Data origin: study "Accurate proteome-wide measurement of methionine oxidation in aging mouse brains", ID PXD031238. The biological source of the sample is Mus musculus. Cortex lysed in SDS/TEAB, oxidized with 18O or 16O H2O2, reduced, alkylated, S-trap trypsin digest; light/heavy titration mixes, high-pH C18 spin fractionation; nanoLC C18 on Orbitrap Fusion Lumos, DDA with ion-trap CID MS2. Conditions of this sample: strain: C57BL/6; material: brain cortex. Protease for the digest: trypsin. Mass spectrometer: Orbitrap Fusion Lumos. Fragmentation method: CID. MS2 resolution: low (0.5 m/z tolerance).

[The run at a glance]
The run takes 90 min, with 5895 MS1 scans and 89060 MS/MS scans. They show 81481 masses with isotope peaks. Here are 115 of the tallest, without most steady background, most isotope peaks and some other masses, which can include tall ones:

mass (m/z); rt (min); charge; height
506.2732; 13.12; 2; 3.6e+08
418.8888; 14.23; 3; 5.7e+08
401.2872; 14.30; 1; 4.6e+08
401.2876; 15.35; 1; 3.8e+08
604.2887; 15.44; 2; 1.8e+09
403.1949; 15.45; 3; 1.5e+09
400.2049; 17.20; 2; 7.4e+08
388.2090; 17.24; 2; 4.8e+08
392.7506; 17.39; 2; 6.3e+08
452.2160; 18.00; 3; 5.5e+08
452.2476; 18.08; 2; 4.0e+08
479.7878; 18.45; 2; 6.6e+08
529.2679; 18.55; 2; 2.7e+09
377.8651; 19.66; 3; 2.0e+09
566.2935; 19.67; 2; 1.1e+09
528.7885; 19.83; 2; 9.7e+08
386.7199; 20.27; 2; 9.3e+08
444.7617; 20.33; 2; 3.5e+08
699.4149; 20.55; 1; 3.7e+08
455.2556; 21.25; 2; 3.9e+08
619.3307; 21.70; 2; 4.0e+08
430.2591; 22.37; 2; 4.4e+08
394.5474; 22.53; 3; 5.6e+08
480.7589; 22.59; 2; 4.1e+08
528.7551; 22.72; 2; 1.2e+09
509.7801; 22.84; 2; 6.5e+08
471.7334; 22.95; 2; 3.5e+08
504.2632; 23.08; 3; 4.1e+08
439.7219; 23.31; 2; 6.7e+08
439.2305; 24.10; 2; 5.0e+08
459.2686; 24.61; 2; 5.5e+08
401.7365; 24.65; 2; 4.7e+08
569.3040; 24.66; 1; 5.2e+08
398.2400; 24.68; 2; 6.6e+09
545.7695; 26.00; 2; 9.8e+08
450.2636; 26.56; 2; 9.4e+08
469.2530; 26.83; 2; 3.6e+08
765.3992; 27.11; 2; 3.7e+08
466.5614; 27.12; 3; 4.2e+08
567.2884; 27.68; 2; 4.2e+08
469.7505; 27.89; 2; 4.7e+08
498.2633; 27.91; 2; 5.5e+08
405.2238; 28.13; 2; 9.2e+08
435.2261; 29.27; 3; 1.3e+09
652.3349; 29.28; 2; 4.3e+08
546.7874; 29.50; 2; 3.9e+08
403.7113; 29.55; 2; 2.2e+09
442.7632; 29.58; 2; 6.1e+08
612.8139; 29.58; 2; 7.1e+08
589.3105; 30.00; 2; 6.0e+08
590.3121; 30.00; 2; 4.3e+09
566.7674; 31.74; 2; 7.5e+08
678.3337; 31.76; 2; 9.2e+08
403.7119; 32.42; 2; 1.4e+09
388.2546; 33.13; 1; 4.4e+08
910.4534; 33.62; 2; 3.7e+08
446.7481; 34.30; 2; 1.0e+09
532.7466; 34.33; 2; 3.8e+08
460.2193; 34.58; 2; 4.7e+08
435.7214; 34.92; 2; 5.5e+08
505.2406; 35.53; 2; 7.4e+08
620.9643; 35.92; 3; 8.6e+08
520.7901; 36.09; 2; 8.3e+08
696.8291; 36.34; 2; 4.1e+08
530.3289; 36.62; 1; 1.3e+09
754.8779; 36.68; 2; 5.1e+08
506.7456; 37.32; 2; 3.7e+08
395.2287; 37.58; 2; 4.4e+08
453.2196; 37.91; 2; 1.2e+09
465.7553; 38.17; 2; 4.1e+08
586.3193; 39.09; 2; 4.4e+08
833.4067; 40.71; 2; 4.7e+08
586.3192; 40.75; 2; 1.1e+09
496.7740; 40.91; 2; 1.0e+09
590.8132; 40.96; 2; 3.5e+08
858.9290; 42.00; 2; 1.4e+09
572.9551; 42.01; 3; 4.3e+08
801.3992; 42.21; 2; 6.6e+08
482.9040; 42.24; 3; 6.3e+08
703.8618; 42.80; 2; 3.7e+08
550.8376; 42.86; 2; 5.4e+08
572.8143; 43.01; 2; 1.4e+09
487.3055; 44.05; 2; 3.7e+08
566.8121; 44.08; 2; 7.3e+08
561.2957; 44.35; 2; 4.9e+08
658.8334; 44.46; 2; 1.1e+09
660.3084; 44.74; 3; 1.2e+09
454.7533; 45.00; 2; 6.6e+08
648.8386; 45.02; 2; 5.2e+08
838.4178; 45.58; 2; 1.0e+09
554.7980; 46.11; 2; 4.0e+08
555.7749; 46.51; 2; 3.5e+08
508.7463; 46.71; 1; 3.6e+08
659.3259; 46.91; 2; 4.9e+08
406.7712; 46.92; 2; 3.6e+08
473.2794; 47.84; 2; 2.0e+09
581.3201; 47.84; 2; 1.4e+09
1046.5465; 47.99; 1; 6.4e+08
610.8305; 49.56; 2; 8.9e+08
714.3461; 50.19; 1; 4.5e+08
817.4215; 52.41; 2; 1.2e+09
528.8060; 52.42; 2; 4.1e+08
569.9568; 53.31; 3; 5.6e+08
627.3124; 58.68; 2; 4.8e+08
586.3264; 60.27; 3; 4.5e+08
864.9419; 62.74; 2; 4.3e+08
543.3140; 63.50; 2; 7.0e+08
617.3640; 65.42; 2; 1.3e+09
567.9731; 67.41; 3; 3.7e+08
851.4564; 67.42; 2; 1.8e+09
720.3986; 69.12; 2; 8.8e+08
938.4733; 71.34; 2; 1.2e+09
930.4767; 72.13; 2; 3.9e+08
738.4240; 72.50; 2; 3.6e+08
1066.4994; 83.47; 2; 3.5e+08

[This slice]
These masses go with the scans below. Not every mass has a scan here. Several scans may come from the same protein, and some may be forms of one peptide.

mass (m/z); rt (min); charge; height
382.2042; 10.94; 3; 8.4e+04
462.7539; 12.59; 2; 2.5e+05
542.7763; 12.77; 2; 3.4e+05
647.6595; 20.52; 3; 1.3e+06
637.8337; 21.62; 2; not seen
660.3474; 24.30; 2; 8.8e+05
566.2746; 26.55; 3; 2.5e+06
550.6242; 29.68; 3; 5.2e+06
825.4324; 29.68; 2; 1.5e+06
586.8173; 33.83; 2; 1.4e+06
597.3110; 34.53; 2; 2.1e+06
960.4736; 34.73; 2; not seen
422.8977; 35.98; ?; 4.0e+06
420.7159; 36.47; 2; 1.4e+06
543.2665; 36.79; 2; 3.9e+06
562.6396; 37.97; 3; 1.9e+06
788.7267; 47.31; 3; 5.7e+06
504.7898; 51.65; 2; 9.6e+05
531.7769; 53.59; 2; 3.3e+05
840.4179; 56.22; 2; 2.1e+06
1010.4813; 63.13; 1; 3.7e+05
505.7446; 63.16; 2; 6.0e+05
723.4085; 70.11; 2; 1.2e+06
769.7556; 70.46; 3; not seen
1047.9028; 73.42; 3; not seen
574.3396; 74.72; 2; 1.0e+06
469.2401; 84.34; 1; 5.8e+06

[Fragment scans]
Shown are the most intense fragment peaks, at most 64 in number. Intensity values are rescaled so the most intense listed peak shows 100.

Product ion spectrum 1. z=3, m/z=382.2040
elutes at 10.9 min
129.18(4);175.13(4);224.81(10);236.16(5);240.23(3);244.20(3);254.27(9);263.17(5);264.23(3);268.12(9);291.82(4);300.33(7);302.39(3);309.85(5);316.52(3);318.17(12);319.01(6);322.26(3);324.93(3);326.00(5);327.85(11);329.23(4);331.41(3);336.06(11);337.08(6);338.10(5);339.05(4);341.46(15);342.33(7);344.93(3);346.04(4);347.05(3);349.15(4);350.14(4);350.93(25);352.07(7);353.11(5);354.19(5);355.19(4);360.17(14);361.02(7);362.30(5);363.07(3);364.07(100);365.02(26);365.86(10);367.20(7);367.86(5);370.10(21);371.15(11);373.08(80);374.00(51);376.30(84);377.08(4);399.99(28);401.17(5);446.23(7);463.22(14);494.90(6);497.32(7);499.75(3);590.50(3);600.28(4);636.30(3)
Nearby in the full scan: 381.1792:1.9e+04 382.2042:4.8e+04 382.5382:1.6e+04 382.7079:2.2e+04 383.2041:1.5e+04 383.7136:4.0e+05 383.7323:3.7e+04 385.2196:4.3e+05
What each peak is:
ion	m/z
y1+ +R	175.13
y3+ +SN	376.30
y4+ +S	463.22
y5+ +H	600.28
b2+ +RP	254.27
b4++ +PP	224.81
a1+	129.18
What it could be:
* RPPPPHSSNR (0.99)

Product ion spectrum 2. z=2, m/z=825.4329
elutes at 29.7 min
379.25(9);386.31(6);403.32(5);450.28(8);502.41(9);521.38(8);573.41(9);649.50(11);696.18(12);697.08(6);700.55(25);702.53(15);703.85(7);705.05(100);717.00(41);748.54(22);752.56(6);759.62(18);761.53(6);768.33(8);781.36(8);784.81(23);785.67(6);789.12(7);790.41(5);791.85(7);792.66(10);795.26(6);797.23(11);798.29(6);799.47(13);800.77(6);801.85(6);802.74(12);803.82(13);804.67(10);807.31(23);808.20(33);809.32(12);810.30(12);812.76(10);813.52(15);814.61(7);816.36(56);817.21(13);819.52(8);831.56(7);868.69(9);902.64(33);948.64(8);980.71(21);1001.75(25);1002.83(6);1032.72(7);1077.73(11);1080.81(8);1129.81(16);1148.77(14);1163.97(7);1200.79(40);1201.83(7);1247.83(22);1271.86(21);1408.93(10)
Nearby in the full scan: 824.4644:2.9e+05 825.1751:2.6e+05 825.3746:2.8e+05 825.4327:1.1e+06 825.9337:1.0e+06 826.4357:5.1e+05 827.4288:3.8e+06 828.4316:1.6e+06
What each peak is:
ion	m/z
y3+ +QQK	403.32
y4+ +V	502.41
y5+ +A	573.41
y6+ +E	702.53
y7+ +E	831.56
y8+ +A	902.64
y9+ +V	1001.75
y10+ +Q	1129.81
y11+ +A	1200.79
y12+ +A	1271.86
y13+ +H	1408.93
y13++	705.05
b3+ +LQH	379.25
b4+ +A	450.28
b5+ +A	521.38
b6+ +Q	649.50
b7+ +V	748.54
b8+ +A	819.52
b9+ +E	948.64
b10+ +E	1077.73
b11+ +A	1148.77
b12+ +V	1247.83
b14++ +QQ	752.56
y3-NH3+	386.31
y13-H2O++	696.18
precursor-H2O++	816.36
y9+ iso1	1002.83
y11+ iso1	1201.83
What it could be:
* LQHAAQVAEEAVQQK (0.99)

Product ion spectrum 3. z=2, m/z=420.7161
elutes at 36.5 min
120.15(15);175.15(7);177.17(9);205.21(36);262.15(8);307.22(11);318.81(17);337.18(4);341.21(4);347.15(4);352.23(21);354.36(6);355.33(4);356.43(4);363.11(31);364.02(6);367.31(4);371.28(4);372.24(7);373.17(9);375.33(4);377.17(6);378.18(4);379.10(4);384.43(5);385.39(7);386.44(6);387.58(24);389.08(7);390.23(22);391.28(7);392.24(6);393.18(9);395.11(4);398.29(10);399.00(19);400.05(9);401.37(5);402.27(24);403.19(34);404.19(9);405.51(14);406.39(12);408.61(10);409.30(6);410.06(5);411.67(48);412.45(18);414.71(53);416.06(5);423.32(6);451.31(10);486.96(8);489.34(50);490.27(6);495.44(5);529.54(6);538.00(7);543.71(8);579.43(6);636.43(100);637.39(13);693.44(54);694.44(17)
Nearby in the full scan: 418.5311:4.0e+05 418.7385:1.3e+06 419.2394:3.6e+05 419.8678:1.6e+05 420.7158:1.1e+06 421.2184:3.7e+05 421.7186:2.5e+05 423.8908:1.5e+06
What each peak is:
ion	m/z
y2+ +DK	262.15
y3+ +Q	390.23
y4+ +V	489.34
y5+ +F	636.43
y5++	318.81
y6+ +G	693.44
b2+ +FG	205.21
b3+ +F	352.23
b4+ +V	451.31
b5+ +Q	579.43
y3-H2O+	372.24
a2+	177.17
a4+	423.32
precursor-H2O++	411.67
y3+ iso1	391.28
y4+ iso1	490.27
y5+ iso1	637.39
What it could be:
* FGFVQDK (0.99)

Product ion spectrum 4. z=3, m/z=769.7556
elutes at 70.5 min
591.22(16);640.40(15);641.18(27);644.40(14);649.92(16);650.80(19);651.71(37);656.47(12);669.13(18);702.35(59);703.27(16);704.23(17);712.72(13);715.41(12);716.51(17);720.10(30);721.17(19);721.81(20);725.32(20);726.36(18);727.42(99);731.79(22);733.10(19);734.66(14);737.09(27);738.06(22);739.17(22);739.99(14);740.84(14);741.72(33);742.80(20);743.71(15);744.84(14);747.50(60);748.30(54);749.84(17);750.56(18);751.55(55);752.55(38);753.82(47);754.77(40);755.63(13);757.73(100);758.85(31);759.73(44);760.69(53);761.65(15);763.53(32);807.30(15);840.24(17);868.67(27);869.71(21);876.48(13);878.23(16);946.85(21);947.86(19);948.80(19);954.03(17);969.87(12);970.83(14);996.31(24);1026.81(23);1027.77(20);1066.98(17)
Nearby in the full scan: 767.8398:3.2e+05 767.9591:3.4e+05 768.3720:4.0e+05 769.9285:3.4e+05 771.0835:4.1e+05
What each peak is: none
What it could be: none found

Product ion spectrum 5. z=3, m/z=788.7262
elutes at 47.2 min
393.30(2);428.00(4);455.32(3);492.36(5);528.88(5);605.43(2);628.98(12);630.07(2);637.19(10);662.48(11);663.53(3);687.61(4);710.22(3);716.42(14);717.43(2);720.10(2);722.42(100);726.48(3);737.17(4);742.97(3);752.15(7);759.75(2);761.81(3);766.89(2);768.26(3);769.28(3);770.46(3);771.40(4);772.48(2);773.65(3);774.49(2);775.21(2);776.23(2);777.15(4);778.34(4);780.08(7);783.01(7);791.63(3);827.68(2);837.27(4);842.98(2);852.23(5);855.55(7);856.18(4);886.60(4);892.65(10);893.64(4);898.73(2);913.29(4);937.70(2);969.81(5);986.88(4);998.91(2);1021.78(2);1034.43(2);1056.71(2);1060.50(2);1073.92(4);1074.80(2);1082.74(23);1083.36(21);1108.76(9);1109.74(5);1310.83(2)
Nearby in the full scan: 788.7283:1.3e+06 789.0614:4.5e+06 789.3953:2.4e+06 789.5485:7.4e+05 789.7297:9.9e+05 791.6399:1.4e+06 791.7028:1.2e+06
What each peak is:
ion	m/z
y3+ +FAR	393.30
y4+ +V	492.36
y5+ +L	605.43
y6+ +G	662.48
y7+ +E	791.63
y8+ +T	892.65
y10+ +SE	1108.76
y12+ +SD	1310.83
y15++ +RDK	855.55
y16++ +D	913.29
y17++ +L	969.81
y19++ +PE	1082.74
y19+++	722.42
b11++	628.98
b13++ +SE	737.17
b15++ +TE	852.23
y6+ iso1	663.53
y8+ iso1	893.64
y10+ iso1	1109.74
What it could be:
* SLPELDRDKSDSETEGLVFAR (0.99)

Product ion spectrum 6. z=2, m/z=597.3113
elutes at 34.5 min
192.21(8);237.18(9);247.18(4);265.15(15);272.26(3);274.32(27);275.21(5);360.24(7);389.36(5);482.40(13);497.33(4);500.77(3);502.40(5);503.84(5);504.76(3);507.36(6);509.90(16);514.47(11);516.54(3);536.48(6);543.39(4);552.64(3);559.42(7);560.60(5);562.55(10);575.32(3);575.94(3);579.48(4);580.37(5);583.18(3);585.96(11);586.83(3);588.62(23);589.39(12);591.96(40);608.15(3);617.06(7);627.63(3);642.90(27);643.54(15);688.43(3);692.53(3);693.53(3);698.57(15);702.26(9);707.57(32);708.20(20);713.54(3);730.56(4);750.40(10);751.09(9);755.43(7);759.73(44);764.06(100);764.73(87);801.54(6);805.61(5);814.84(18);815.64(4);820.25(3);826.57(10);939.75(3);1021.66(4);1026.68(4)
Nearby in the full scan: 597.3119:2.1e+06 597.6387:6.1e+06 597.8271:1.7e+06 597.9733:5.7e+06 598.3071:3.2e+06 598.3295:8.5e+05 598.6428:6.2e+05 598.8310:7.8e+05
What each peak is:
ion	m/z
y4+	389.36
y8+	801.54
y10+ +GY	1021.66
b6-H2O+	575.32
precursor-H2O++	588.62
What it could be:
* ATGYAEVINAGK (0.75)

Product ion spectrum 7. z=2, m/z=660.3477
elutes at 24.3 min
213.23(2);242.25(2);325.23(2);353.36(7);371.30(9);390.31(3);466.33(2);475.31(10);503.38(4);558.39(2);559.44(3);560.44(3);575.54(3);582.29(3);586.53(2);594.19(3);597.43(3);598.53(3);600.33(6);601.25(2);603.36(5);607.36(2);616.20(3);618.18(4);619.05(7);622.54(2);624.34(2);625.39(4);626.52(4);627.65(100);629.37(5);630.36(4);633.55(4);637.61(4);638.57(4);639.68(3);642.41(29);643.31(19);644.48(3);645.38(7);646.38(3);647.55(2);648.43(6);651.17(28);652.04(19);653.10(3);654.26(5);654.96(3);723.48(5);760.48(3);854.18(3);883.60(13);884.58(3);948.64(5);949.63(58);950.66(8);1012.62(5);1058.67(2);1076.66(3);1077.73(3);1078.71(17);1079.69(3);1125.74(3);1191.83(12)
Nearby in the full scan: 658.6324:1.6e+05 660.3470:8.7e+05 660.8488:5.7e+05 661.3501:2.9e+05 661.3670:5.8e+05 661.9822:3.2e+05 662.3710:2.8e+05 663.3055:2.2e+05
What each peak is:
ion	m/z
y3+ +QSR	390.31
y4+ +L	503.38
b2+ +KI	242.25
b3+ +E	371.30
b5+ +PE	597.43
y9-H2O+	1058.67
b3-H2O+	353.36
What it could be:
* KIEPEAM(ox)LQSR isolated at M+2 (0.55)

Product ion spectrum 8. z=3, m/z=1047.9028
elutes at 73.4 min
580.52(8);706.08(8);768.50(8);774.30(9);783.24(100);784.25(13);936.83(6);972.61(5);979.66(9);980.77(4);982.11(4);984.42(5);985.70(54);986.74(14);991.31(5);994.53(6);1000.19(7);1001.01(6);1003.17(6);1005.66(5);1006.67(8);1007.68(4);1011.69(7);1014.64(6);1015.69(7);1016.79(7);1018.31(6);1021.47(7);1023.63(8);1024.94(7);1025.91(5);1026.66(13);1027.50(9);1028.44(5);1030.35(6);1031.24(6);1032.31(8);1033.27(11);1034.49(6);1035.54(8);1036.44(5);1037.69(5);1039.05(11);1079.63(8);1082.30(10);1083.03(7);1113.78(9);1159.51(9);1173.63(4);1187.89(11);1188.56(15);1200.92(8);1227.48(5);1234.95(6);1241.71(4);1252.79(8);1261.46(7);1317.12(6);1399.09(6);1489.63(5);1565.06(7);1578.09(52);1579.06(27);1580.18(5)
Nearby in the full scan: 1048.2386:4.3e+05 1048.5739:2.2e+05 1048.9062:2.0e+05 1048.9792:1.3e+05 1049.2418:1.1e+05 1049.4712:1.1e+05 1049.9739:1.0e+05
What each peak is:
ion	m/z
y10+	985.70
y11+ +Q	1113.78
y12+ +S	1200.92
y14++ +PL	706.08
y16+ +PG	1565.06
y16++	783.24
y19++ +PPL	936.83
y22++ +PPP	1082.30
y24++ +PG	1159.51
y25++ +G	1187.89
b6+	768.50
b9+ +GPG	979.66
b11+ +PP	1173.63
b15+	1578.09
b24++	1227.48
y16-H2O++	774.30
b9+ iso1	980.77
y10+ iso1	986.74
b15+ iso1	1579.06
What it could be:
* LLPWEEGPGPPPPPLPGPLSQPQASALATVK (0.90)

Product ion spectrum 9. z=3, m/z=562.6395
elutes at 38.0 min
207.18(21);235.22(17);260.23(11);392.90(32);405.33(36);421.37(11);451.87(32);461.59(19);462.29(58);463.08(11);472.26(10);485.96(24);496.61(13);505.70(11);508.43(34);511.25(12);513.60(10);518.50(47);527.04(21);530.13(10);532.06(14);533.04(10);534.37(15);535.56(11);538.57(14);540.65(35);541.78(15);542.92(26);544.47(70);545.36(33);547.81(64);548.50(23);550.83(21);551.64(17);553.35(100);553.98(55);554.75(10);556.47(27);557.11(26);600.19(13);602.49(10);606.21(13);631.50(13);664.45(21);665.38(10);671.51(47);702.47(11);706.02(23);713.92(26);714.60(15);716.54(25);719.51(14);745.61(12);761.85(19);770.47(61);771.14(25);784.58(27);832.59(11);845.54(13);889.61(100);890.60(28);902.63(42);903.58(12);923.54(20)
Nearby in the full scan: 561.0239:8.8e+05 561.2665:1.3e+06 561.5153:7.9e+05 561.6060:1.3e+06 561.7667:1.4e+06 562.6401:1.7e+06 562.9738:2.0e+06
What each peak is:
ion	m/z
y2+ +LK	260.23
y5+ +NEV	602.49
y6+ +N	716.54
y7+ +E	845.54
y8+ +G	902.63
y8++	451.87
y9++ +L	508.43
b7+	671.51
b8+ +L	784.58
b8++	392.90
b9++ +G	421.37
b10++ +E	485.96
b11++ +N	542.92
b13++ +NE	664.45
b14++ +V	713.92
b15++ +L	770.47
y8+ iso1	903.58
What it could be:
* KASAELALGENNEVLK (0.99)

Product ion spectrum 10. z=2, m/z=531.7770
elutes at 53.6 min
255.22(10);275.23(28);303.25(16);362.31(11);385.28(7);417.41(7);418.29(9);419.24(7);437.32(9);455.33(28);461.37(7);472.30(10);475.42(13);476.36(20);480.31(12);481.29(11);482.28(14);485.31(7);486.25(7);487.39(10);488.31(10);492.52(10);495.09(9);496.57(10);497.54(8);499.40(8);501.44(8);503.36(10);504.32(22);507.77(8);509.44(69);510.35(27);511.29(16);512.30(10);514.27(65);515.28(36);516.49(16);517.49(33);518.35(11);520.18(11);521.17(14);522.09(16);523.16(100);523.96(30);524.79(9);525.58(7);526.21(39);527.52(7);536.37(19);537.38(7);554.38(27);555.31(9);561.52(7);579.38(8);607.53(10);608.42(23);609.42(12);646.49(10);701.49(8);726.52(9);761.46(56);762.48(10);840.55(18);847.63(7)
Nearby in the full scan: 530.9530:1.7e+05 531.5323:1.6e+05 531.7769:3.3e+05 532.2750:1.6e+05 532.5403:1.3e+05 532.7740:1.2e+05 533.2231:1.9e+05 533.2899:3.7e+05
What each peak is:
ion	m/z
y3+ +QSK	362.31
y4+ +F	509.44
y5+ +V	608.42
y8++ +ELT	476.36
b4+	455.33
b5+ +V	554.38
b6+ +F	701.49
b4-H2O+	437.32
b5-H2O+	536.37
precursor-H2O++	523.16
y4+ iso1	510.35
b5+ iso1	555.31
y5+ iso1	609.42
What it could be:
* (pyro)-QELTVFQSK (0.85)

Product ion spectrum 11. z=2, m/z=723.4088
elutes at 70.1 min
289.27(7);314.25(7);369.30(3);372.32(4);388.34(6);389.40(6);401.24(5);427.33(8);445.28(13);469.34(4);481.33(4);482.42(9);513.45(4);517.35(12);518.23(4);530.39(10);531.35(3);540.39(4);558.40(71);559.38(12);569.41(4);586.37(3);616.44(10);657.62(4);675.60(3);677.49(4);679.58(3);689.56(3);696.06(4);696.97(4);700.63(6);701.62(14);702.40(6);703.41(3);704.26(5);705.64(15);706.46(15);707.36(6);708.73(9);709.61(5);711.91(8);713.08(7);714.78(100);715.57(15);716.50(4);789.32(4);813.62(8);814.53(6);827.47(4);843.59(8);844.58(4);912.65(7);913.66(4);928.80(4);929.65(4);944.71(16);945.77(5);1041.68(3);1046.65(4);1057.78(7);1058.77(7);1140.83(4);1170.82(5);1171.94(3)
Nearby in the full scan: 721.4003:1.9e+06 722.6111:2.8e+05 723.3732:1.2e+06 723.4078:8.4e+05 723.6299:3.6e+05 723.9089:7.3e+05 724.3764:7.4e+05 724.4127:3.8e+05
What each peak is:
ion	m/z
y3+ +GGR	289.27
y4+ +V	388.34
y5+ +E	517.35
y6+ +V	616.44
y8+ +NL	843.59
y9+ +T	944.71
y10+ +L	1057.78
y11+ +L	1170.82
b8+	929.65
b3-NH3+	372.32
b5-NH3+	586.37
b7-NH3+	813.62
b8-NH3+	912.65
b9-NH3+	1041.68
b10-NH3+	1140.83
precursor-H2O++	714.78
y5+ iso1	518.23
y8+ iso1	844.58
b8-NH3+ iso1	913.66
y9+ iso1	945.77
y11+ iso1	1171.94
What it could be:
* QFLLTNLVEVGGR (0.99)

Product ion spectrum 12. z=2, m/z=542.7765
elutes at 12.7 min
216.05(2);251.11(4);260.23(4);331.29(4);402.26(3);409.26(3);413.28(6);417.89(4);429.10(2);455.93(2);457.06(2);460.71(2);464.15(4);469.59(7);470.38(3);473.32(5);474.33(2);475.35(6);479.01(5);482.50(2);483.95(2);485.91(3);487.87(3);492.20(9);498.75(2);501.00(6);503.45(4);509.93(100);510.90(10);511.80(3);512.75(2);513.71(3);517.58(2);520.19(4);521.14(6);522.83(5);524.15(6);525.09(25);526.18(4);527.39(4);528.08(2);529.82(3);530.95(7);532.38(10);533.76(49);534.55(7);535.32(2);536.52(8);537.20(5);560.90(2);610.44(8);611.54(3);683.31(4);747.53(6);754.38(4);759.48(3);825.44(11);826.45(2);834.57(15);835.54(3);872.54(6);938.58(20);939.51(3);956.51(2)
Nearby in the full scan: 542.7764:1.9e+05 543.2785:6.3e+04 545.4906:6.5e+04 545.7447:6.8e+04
What each peak is:
ion	m/z
y2+ +LK	260.23
y3+ +A	331.29
y4+ +A	402.26
y6+ +HA	610.44
y7+ +H	747.53
y8+ +S	834.57
y6+ iso1	611.54
y8+ iso1	835.54
What it could be:
* TM(ox)SHHAAALK isolated at M+2 (0.85)

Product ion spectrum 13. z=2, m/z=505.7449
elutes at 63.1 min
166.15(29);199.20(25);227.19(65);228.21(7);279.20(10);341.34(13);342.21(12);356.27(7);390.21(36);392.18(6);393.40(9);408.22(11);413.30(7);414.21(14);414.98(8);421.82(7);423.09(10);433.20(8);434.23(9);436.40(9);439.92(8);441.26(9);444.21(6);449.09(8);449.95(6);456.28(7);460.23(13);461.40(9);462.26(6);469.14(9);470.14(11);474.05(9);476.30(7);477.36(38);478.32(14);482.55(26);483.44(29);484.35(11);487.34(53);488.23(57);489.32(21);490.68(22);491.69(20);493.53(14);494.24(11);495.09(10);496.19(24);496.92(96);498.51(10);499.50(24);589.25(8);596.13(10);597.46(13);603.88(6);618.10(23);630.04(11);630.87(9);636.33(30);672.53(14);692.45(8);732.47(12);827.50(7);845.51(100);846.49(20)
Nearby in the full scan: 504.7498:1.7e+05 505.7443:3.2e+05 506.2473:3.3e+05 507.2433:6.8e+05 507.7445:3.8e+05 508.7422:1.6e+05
What each peak is:
ion	m/z
y1+ +F	166.15
y2+ +L	279.20
y4+ +PT	477.36
b2+ +EP	227.19
b3+ +Y	390.21
b7+	732.47
b8+ +L	845.51
b8-H2O+	827.50
a2+	199.20
precursor-H2O++	496.92
y4+ iso1	478.32
b8+ iso1	846.49
What it could be:
* EPYSGPTLF (0.98)

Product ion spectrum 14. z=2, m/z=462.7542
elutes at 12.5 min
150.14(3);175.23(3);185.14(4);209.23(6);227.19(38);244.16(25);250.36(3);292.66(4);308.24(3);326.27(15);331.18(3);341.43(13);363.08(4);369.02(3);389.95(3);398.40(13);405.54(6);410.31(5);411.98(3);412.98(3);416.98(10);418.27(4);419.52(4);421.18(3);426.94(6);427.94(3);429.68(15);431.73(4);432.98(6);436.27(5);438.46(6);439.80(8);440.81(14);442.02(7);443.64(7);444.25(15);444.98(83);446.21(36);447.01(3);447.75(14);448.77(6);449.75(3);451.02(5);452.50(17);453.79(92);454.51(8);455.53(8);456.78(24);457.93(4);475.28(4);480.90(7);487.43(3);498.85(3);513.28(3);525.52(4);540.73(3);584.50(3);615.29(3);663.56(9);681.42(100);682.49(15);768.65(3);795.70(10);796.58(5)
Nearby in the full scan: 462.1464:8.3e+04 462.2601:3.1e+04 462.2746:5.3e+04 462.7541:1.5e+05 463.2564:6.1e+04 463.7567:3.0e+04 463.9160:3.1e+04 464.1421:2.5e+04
What each peak is:
ion	m/z
y1+ +R	175.23
y5+	487.43
y6+ +P	584.50
y7+ +P	681.42
b2+ +SR	244.16
b4+ +PP	438.46
b7+ +PAG	663.56
b2-NH3+	227.19
b3+ or y7++	341.43
precursor-H2O++	453.79
y7+ iso1	682.49
What it could be:
* SRPPPAGSR (0.98)

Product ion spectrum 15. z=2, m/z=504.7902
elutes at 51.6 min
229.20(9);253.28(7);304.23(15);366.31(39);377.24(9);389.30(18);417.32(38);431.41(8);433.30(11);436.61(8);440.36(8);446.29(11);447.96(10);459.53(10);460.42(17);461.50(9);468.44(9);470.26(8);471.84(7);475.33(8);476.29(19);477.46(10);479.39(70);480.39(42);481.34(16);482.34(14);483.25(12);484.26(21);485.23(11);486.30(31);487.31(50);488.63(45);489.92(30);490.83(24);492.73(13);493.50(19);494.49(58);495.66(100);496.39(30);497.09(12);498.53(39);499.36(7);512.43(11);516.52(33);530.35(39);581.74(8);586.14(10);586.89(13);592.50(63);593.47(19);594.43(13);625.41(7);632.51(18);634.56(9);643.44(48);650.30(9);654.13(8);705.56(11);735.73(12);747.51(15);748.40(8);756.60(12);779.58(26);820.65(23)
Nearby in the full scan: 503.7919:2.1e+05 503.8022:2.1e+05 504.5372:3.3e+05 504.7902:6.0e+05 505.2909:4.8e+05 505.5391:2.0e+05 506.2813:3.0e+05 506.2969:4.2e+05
What each peak is:
ion	m/z
y2+ +PH	253.28
y3+ +L	366.31
y4+ +I	479.39
y5+ +I	592.50
y6+ +I	705.56
y7+ +D	820.65
b3+ +TSD	304.23
b4+ +I	417.32
b5+ +I	530.35
b6+ +I	643.44
b7+ +L	756.60
b5-H2O+	512.43
b6-H2O+	625.41
a4+	389.30
precursor-H2O++	495.66
y5+ iso1	593.47
What it could be:
* TSDIIILPH (0.99)

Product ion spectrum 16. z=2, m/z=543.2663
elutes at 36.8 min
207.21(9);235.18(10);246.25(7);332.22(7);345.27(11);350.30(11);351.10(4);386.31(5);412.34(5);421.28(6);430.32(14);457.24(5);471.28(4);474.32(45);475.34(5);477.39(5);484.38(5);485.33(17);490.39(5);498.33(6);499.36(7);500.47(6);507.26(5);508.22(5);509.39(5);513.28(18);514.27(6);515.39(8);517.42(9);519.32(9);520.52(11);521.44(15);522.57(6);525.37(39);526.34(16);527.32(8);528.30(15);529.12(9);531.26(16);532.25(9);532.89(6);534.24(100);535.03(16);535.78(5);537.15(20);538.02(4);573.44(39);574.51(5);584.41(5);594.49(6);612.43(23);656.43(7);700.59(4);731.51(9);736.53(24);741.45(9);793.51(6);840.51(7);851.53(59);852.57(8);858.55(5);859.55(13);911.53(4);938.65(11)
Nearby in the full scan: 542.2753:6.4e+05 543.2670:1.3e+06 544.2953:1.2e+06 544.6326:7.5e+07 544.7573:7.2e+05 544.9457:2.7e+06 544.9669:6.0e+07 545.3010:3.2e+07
What each peak is:
ion	m/z
y2+ +AR	246.25
y3+ +V	345.27
y4+ +E	474.32
y5+ +V	573.44
y6+ +Y	736.53
y7+ +D	851.53
y8+ +S	938.65
b2+ +FS	235.18
b3+ +D	350.30
b4+ +Y	513.28
b5+ +V	612.43
b6+ +E	741.45
b7+ +V	840.51
b8+ +A	911.53
y4-NH3+	457.24
b3-H2O+	332.22
b5-H2O+	594.49
a2+	207.21
a4+	485.33
a5+	584.41
precursor-H2O++	534.24
y4+ iso1	475.34
b4+ iso1	514.27
y5+ iso1	574.51
y7+ iso1	852.57
What it could be:
* FSDYVEVAR (0.99)

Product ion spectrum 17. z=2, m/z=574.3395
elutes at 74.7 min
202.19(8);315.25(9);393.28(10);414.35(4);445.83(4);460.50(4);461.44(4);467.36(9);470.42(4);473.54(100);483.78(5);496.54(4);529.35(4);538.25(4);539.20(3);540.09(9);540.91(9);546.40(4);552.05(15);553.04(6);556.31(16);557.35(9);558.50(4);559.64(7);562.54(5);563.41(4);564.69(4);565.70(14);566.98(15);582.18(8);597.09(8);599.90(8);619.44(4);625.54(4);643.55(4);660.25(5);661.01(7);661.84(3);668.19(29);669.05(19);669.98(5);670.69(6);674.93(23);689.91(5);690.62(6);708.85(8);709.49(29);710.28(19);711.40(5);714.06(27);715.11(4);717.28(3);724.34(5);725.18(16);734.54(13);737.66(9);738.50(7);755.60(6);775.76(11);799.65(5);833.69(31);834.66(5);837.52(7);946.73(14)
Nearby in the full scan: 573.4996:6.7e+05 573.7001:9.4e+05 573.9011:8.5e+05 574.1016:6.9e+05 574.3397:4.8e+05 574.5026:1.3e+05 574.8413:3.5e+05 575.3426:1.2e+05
What each peak is:
ion	m/z
y3+ +FVK	393.28
y5+ +LL	619.44
y6+ +D	734.54
y7+ +V	833.69
y8+ +I	946.73
b2+ +SN	202.19
b3+ +I	315.25
b4+ +V	414.35
b5+ +D	529.35
b7+ +LL	755.60
precursor-H2O++	565.70
y7+ iso1	834.66
What it could be:
* SNIVDLLFVK (0.98)

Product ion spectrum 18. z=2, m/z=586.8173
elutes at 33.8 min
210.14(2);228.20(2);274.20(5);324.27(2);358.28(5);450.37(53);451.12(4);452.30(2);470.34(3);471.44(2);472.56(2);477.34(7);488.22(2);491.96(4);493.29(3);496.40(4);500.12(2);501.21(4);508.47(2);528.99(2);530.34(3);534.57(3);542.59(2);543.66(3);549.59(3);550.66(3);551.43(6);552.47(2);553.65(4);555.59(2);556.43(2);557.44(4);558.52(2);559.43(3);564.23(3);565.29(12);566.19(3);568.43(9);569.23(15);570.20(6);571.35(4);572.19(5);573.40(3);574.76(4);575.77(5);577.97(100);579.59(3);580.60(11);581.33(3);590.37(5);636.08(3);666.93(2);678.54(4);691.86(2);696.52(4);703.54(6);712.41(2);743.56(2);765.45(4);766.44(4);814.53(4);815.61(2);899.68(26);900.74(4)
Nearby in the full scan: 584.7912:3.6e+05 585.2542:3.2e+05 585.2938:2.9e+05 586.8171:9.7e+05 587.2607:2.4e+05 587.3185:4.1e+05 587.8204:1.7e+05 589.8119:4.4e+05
What each peak is:
ion	m/z
y4+	477.34
y5+ +I	590.37
y6+ +I	703.54
y8+ +PV	899.68
y8++	450.37
b3+ +DGT	274.20
b5+ +PV	470.34
b7+ +II	696.52
b6-H2O+	565.29
b7-H2O+	678.54
precursor-H2O++	577.97
b6-H2O+ iso1	566.19
y8+ iso1	900.74
What it could be:
* DGTPVIINTSR (0.99)

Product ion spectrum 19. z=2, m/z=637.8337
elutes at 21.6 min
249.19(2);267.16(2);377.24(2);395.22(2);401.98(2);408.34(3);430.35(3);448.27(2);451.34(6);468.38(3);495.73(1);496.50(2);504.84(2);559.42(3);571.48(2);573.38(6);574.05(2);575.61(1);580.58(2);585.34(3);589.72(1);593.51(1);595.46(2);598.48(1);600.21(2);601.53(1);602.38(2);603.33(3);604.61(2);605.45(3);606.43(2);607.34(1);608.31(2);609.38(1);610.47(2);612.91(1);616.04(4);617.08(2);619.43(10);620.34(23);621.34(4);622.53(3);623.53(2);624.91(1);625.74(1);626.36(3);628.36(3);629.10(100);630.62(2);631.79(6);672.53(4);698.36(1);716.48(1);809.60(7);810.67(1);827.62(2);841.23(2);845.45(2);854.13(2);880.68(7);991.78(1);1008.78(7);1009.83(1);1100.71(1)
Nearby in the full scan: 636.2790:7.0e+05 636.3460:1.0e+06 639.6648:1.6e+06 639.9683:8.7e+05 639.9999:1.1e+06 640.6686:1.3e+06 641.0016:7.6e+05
What each peak is:
ion	m/z
y4+	430.35
y5+ +E	559.42
y6+ +L	672.53
y7+ +H	809.60
y8+ +A	880.68
y9+ +Q	1008.78
y10++ +H	573.38
b2+ +EH	267.16
b3+ +Q	395.22
b5+ +AH	603.33
b4-H2O+	448.27
b5-H2O+	585.34
b7-H2O+	827.62
precursor-H2O++	629.10
y7+ iso1	810.67
y9+ iso1	1009.83
What it could be:
* EHQAHLEALAR (0.99)

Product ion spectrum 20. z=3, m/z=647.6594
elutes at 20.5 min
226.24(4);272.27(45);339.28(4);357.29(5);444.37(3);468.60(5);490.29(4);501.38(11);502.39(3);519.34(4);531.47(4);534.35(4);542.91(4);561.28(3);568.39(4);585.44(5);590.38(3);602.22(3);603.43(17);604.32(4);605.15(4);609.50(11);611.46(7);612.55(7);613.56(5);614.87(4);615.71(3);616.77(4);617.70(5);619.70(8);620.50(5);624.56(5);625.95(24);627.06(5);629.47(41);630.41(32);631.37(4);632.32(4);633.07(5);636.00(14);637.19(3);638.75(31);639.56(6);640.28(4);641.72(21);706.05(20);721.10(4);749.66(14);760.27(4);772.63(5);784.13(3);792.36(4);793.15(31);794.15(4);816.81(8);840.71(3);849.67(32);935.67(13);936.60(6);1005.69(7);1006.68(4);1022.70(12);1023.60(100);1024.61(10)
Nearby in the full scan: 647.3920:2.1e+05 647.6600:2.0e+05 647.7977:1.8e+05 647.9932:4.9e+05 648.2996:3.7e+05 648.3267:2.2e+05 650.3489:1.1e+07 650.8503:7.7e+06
What each peak is:
ion	m/z
y5+	501.38
y6+ +H	638.75
y9+ +PEA	935.67
y9++	468.60
b3+ +DKL	357.29
b4+ +S	444.37
b5+ +S	531.47
b2-H2O+	226.24
b3-H2O+	339.28
b6-NH3+	611.46
y5+ iso1	502.39
y6+ iso1	639.56
y9+ iso1	936.60
What it could be:
* DKLSSPTQM(ox)PEAHPVSAK isolated at M+2 (0.55)

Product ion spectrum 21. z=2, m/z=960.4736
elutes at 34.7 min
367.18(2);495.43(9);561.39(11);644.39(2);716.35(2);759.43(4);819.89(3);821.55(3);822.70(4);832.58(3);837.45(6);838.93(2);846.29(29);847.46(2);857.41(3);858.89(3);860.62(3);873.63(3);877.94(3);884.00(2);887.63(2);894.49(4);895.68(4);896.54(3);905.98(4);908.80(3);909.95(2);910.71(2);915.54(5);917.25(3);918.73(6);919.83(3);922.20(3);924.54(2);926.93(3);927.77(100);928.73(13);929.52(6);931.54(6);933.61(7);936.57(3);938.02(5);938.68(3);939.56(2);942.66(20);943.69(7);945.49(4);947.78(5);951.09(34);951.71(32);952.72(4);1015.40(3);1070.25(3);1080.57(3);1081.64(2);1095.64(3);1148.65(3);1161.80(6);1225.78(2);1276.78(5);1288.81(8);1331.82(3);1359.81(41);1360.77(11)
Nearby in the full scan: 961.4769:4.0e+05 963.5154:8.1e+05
What each peak is: none
What it could be: none found

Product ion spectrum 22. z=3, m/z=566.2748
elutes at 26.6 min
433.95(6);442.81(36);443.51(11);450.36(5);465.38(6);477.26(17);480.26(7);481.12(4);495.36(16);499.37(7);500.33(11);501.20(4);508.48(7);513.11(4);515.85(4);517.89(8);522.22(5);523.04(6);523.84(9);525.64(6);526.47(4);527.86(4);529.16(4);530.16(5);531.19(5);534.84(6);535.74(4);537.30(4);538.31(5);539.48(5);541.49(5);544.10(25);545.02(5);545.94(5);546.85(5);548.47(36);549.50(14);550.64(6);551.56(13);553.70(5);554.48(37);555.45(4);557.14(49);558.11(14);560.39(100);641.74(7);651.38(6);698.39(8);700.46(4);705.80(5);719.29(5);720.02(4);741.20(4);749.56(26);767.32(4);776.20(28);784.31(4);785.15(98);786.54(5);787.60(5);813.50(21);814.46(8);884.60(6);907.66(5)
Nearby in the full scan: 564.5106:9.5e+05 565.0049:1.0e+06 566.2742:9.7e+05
What each peak is: none
What it could be: none found

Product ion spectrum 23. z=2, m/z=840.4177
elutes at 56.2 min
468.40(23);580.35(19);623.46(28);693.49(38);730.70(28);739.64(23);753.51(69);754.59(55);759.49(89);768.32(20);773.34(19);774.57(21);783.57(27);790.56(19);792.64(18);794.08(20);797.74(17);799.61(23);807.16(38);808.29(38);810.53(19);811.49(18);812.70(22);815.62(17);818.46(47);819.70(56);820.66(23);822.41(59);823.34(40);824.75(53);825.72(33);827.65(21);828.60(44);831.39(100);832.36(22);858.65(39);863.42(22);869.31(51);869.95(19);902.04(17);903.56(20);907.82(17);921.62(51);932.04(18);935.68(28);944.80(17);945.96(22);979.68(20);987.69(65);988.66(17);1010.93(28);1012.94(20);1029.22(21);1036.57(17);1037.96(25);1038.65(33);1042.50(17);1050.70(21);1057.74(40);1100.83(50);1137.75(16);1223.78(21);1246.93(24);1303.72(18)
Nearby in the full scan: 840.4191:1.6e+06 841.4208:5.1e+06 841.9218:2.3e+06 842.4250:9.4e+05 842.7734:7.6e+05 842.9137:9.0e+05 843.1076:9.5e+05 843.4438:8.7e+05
What each peak is:
ion	m/z
y7+	759.49
y8+ +V	858.65
y9+ +E	987.69
y10+ +I	1100.83
b5+	580.35
b6+ +I	693.49
b7+ +E	822.41
b8+ +V	921.62
b9+ +N(deam)	1036.57
b8-H2O+	903.56
precursor-H2O++	831.39
b7+ iso1	823.34
y9+ iso1	988.66
What it could be:
* M(ox)GDFLIEVN(deam)GQNVVK (0.50)
* M(ox)GDFLIEVNGQN(deam)VVK (0.05)
Too few site-determining ions to place the modification firmly.

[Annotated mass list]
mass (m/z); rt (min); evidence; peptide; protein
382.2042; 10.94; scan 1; RPPPPHSSNR; Inpp5j
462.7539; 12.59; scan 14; SRPPPAGSR; Ccdc177
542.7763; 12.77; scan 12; TM(ox)SHHAAALK isolated at M+2; Birc6
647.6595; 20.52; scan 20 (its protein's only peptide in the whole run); DKLSSPTQM(ox)PEAHPVSAK isolated at M+2 (uncertain); Pnpla8, if the peptide is right (rests on one peptide)
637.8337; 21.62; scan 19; EHQAHLEALAR; Ccdc177
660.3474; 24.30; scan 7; KIEPEAM(ox)LQSR isolated at M+2 (uncertain); Epb41l1, if the peptide is right
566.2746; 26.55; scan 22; unknown; -
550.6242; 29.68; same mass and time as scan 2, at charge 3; LQHAAQVAEEAVQQK; Ccdc177
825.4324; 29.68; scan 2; LQHAAQVAEEAVQQK; Ccdc177
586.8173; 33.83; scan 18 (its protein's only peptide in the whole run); DGTPVIINTSR; Sema4b (rests on one peptide)
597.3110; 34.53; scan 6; ATGYAEVINAGK (uncertain); Ppm1h, if the peptide is right
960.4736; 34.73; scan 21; unknown; -
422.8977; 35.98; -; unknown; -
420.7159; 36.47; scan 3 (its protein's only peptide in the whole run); FGFVQDK; Depdc5 (rests on one peptide)
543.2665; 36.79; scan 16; FSDYVEVAR; Phactr3
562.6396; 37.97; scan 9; KASAELALGENNEVLK; Got2
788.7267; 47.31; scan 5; SLPELDRDKSDSETEGLVFAR; a variant or close relative of Epb41l1
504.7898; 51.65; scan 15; TSDIIILPH; Cnnm2
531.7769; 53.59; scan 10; (pyro)-QELTVFQSK; Tln2
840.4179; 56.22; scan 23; M(ox)GDFLIEVN(deam)GQNVVK (uncertain); Shank1, if the peptide is right
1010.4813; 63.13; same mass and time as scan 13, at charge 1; EPYSGPTLF; Abhd11
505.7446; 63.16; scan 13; EPYSGPTLF; Abhd11
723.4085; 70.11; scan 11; QFLLTNLVEVGGR; Abhd11
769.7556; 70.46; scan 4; unknown; -
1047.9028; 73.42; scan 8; LLPWEEGPGPPPPPLPGPLSQPQASALATVK; Shank1
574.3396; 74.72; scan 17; SNIVDLLFVK; Cnnm2
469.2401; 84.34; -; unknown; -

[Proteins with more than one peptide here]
- Scans 2, 14 and 19: 3 peptides of Coiled-coil domain-containing protein 177 (Ccdc177, Q3UHB8). These scans cover residues 216-224, 579-589 and 595-609 of its 706 residues.
- Scans 11 and 13: 2 peptides of sn-1-specific diacylglycerol lipase ABHD11 (Abhd11, Q8K4F5). These scans cover residues 209-221 and 246-254 of its 307 residues.
- Scans 15 and 17: 2 peptides of Metal transporter CNNM2 (Cnnm2, Q3TWN3). These scans cover residues 154-162 and 489-498 of its 875 residues.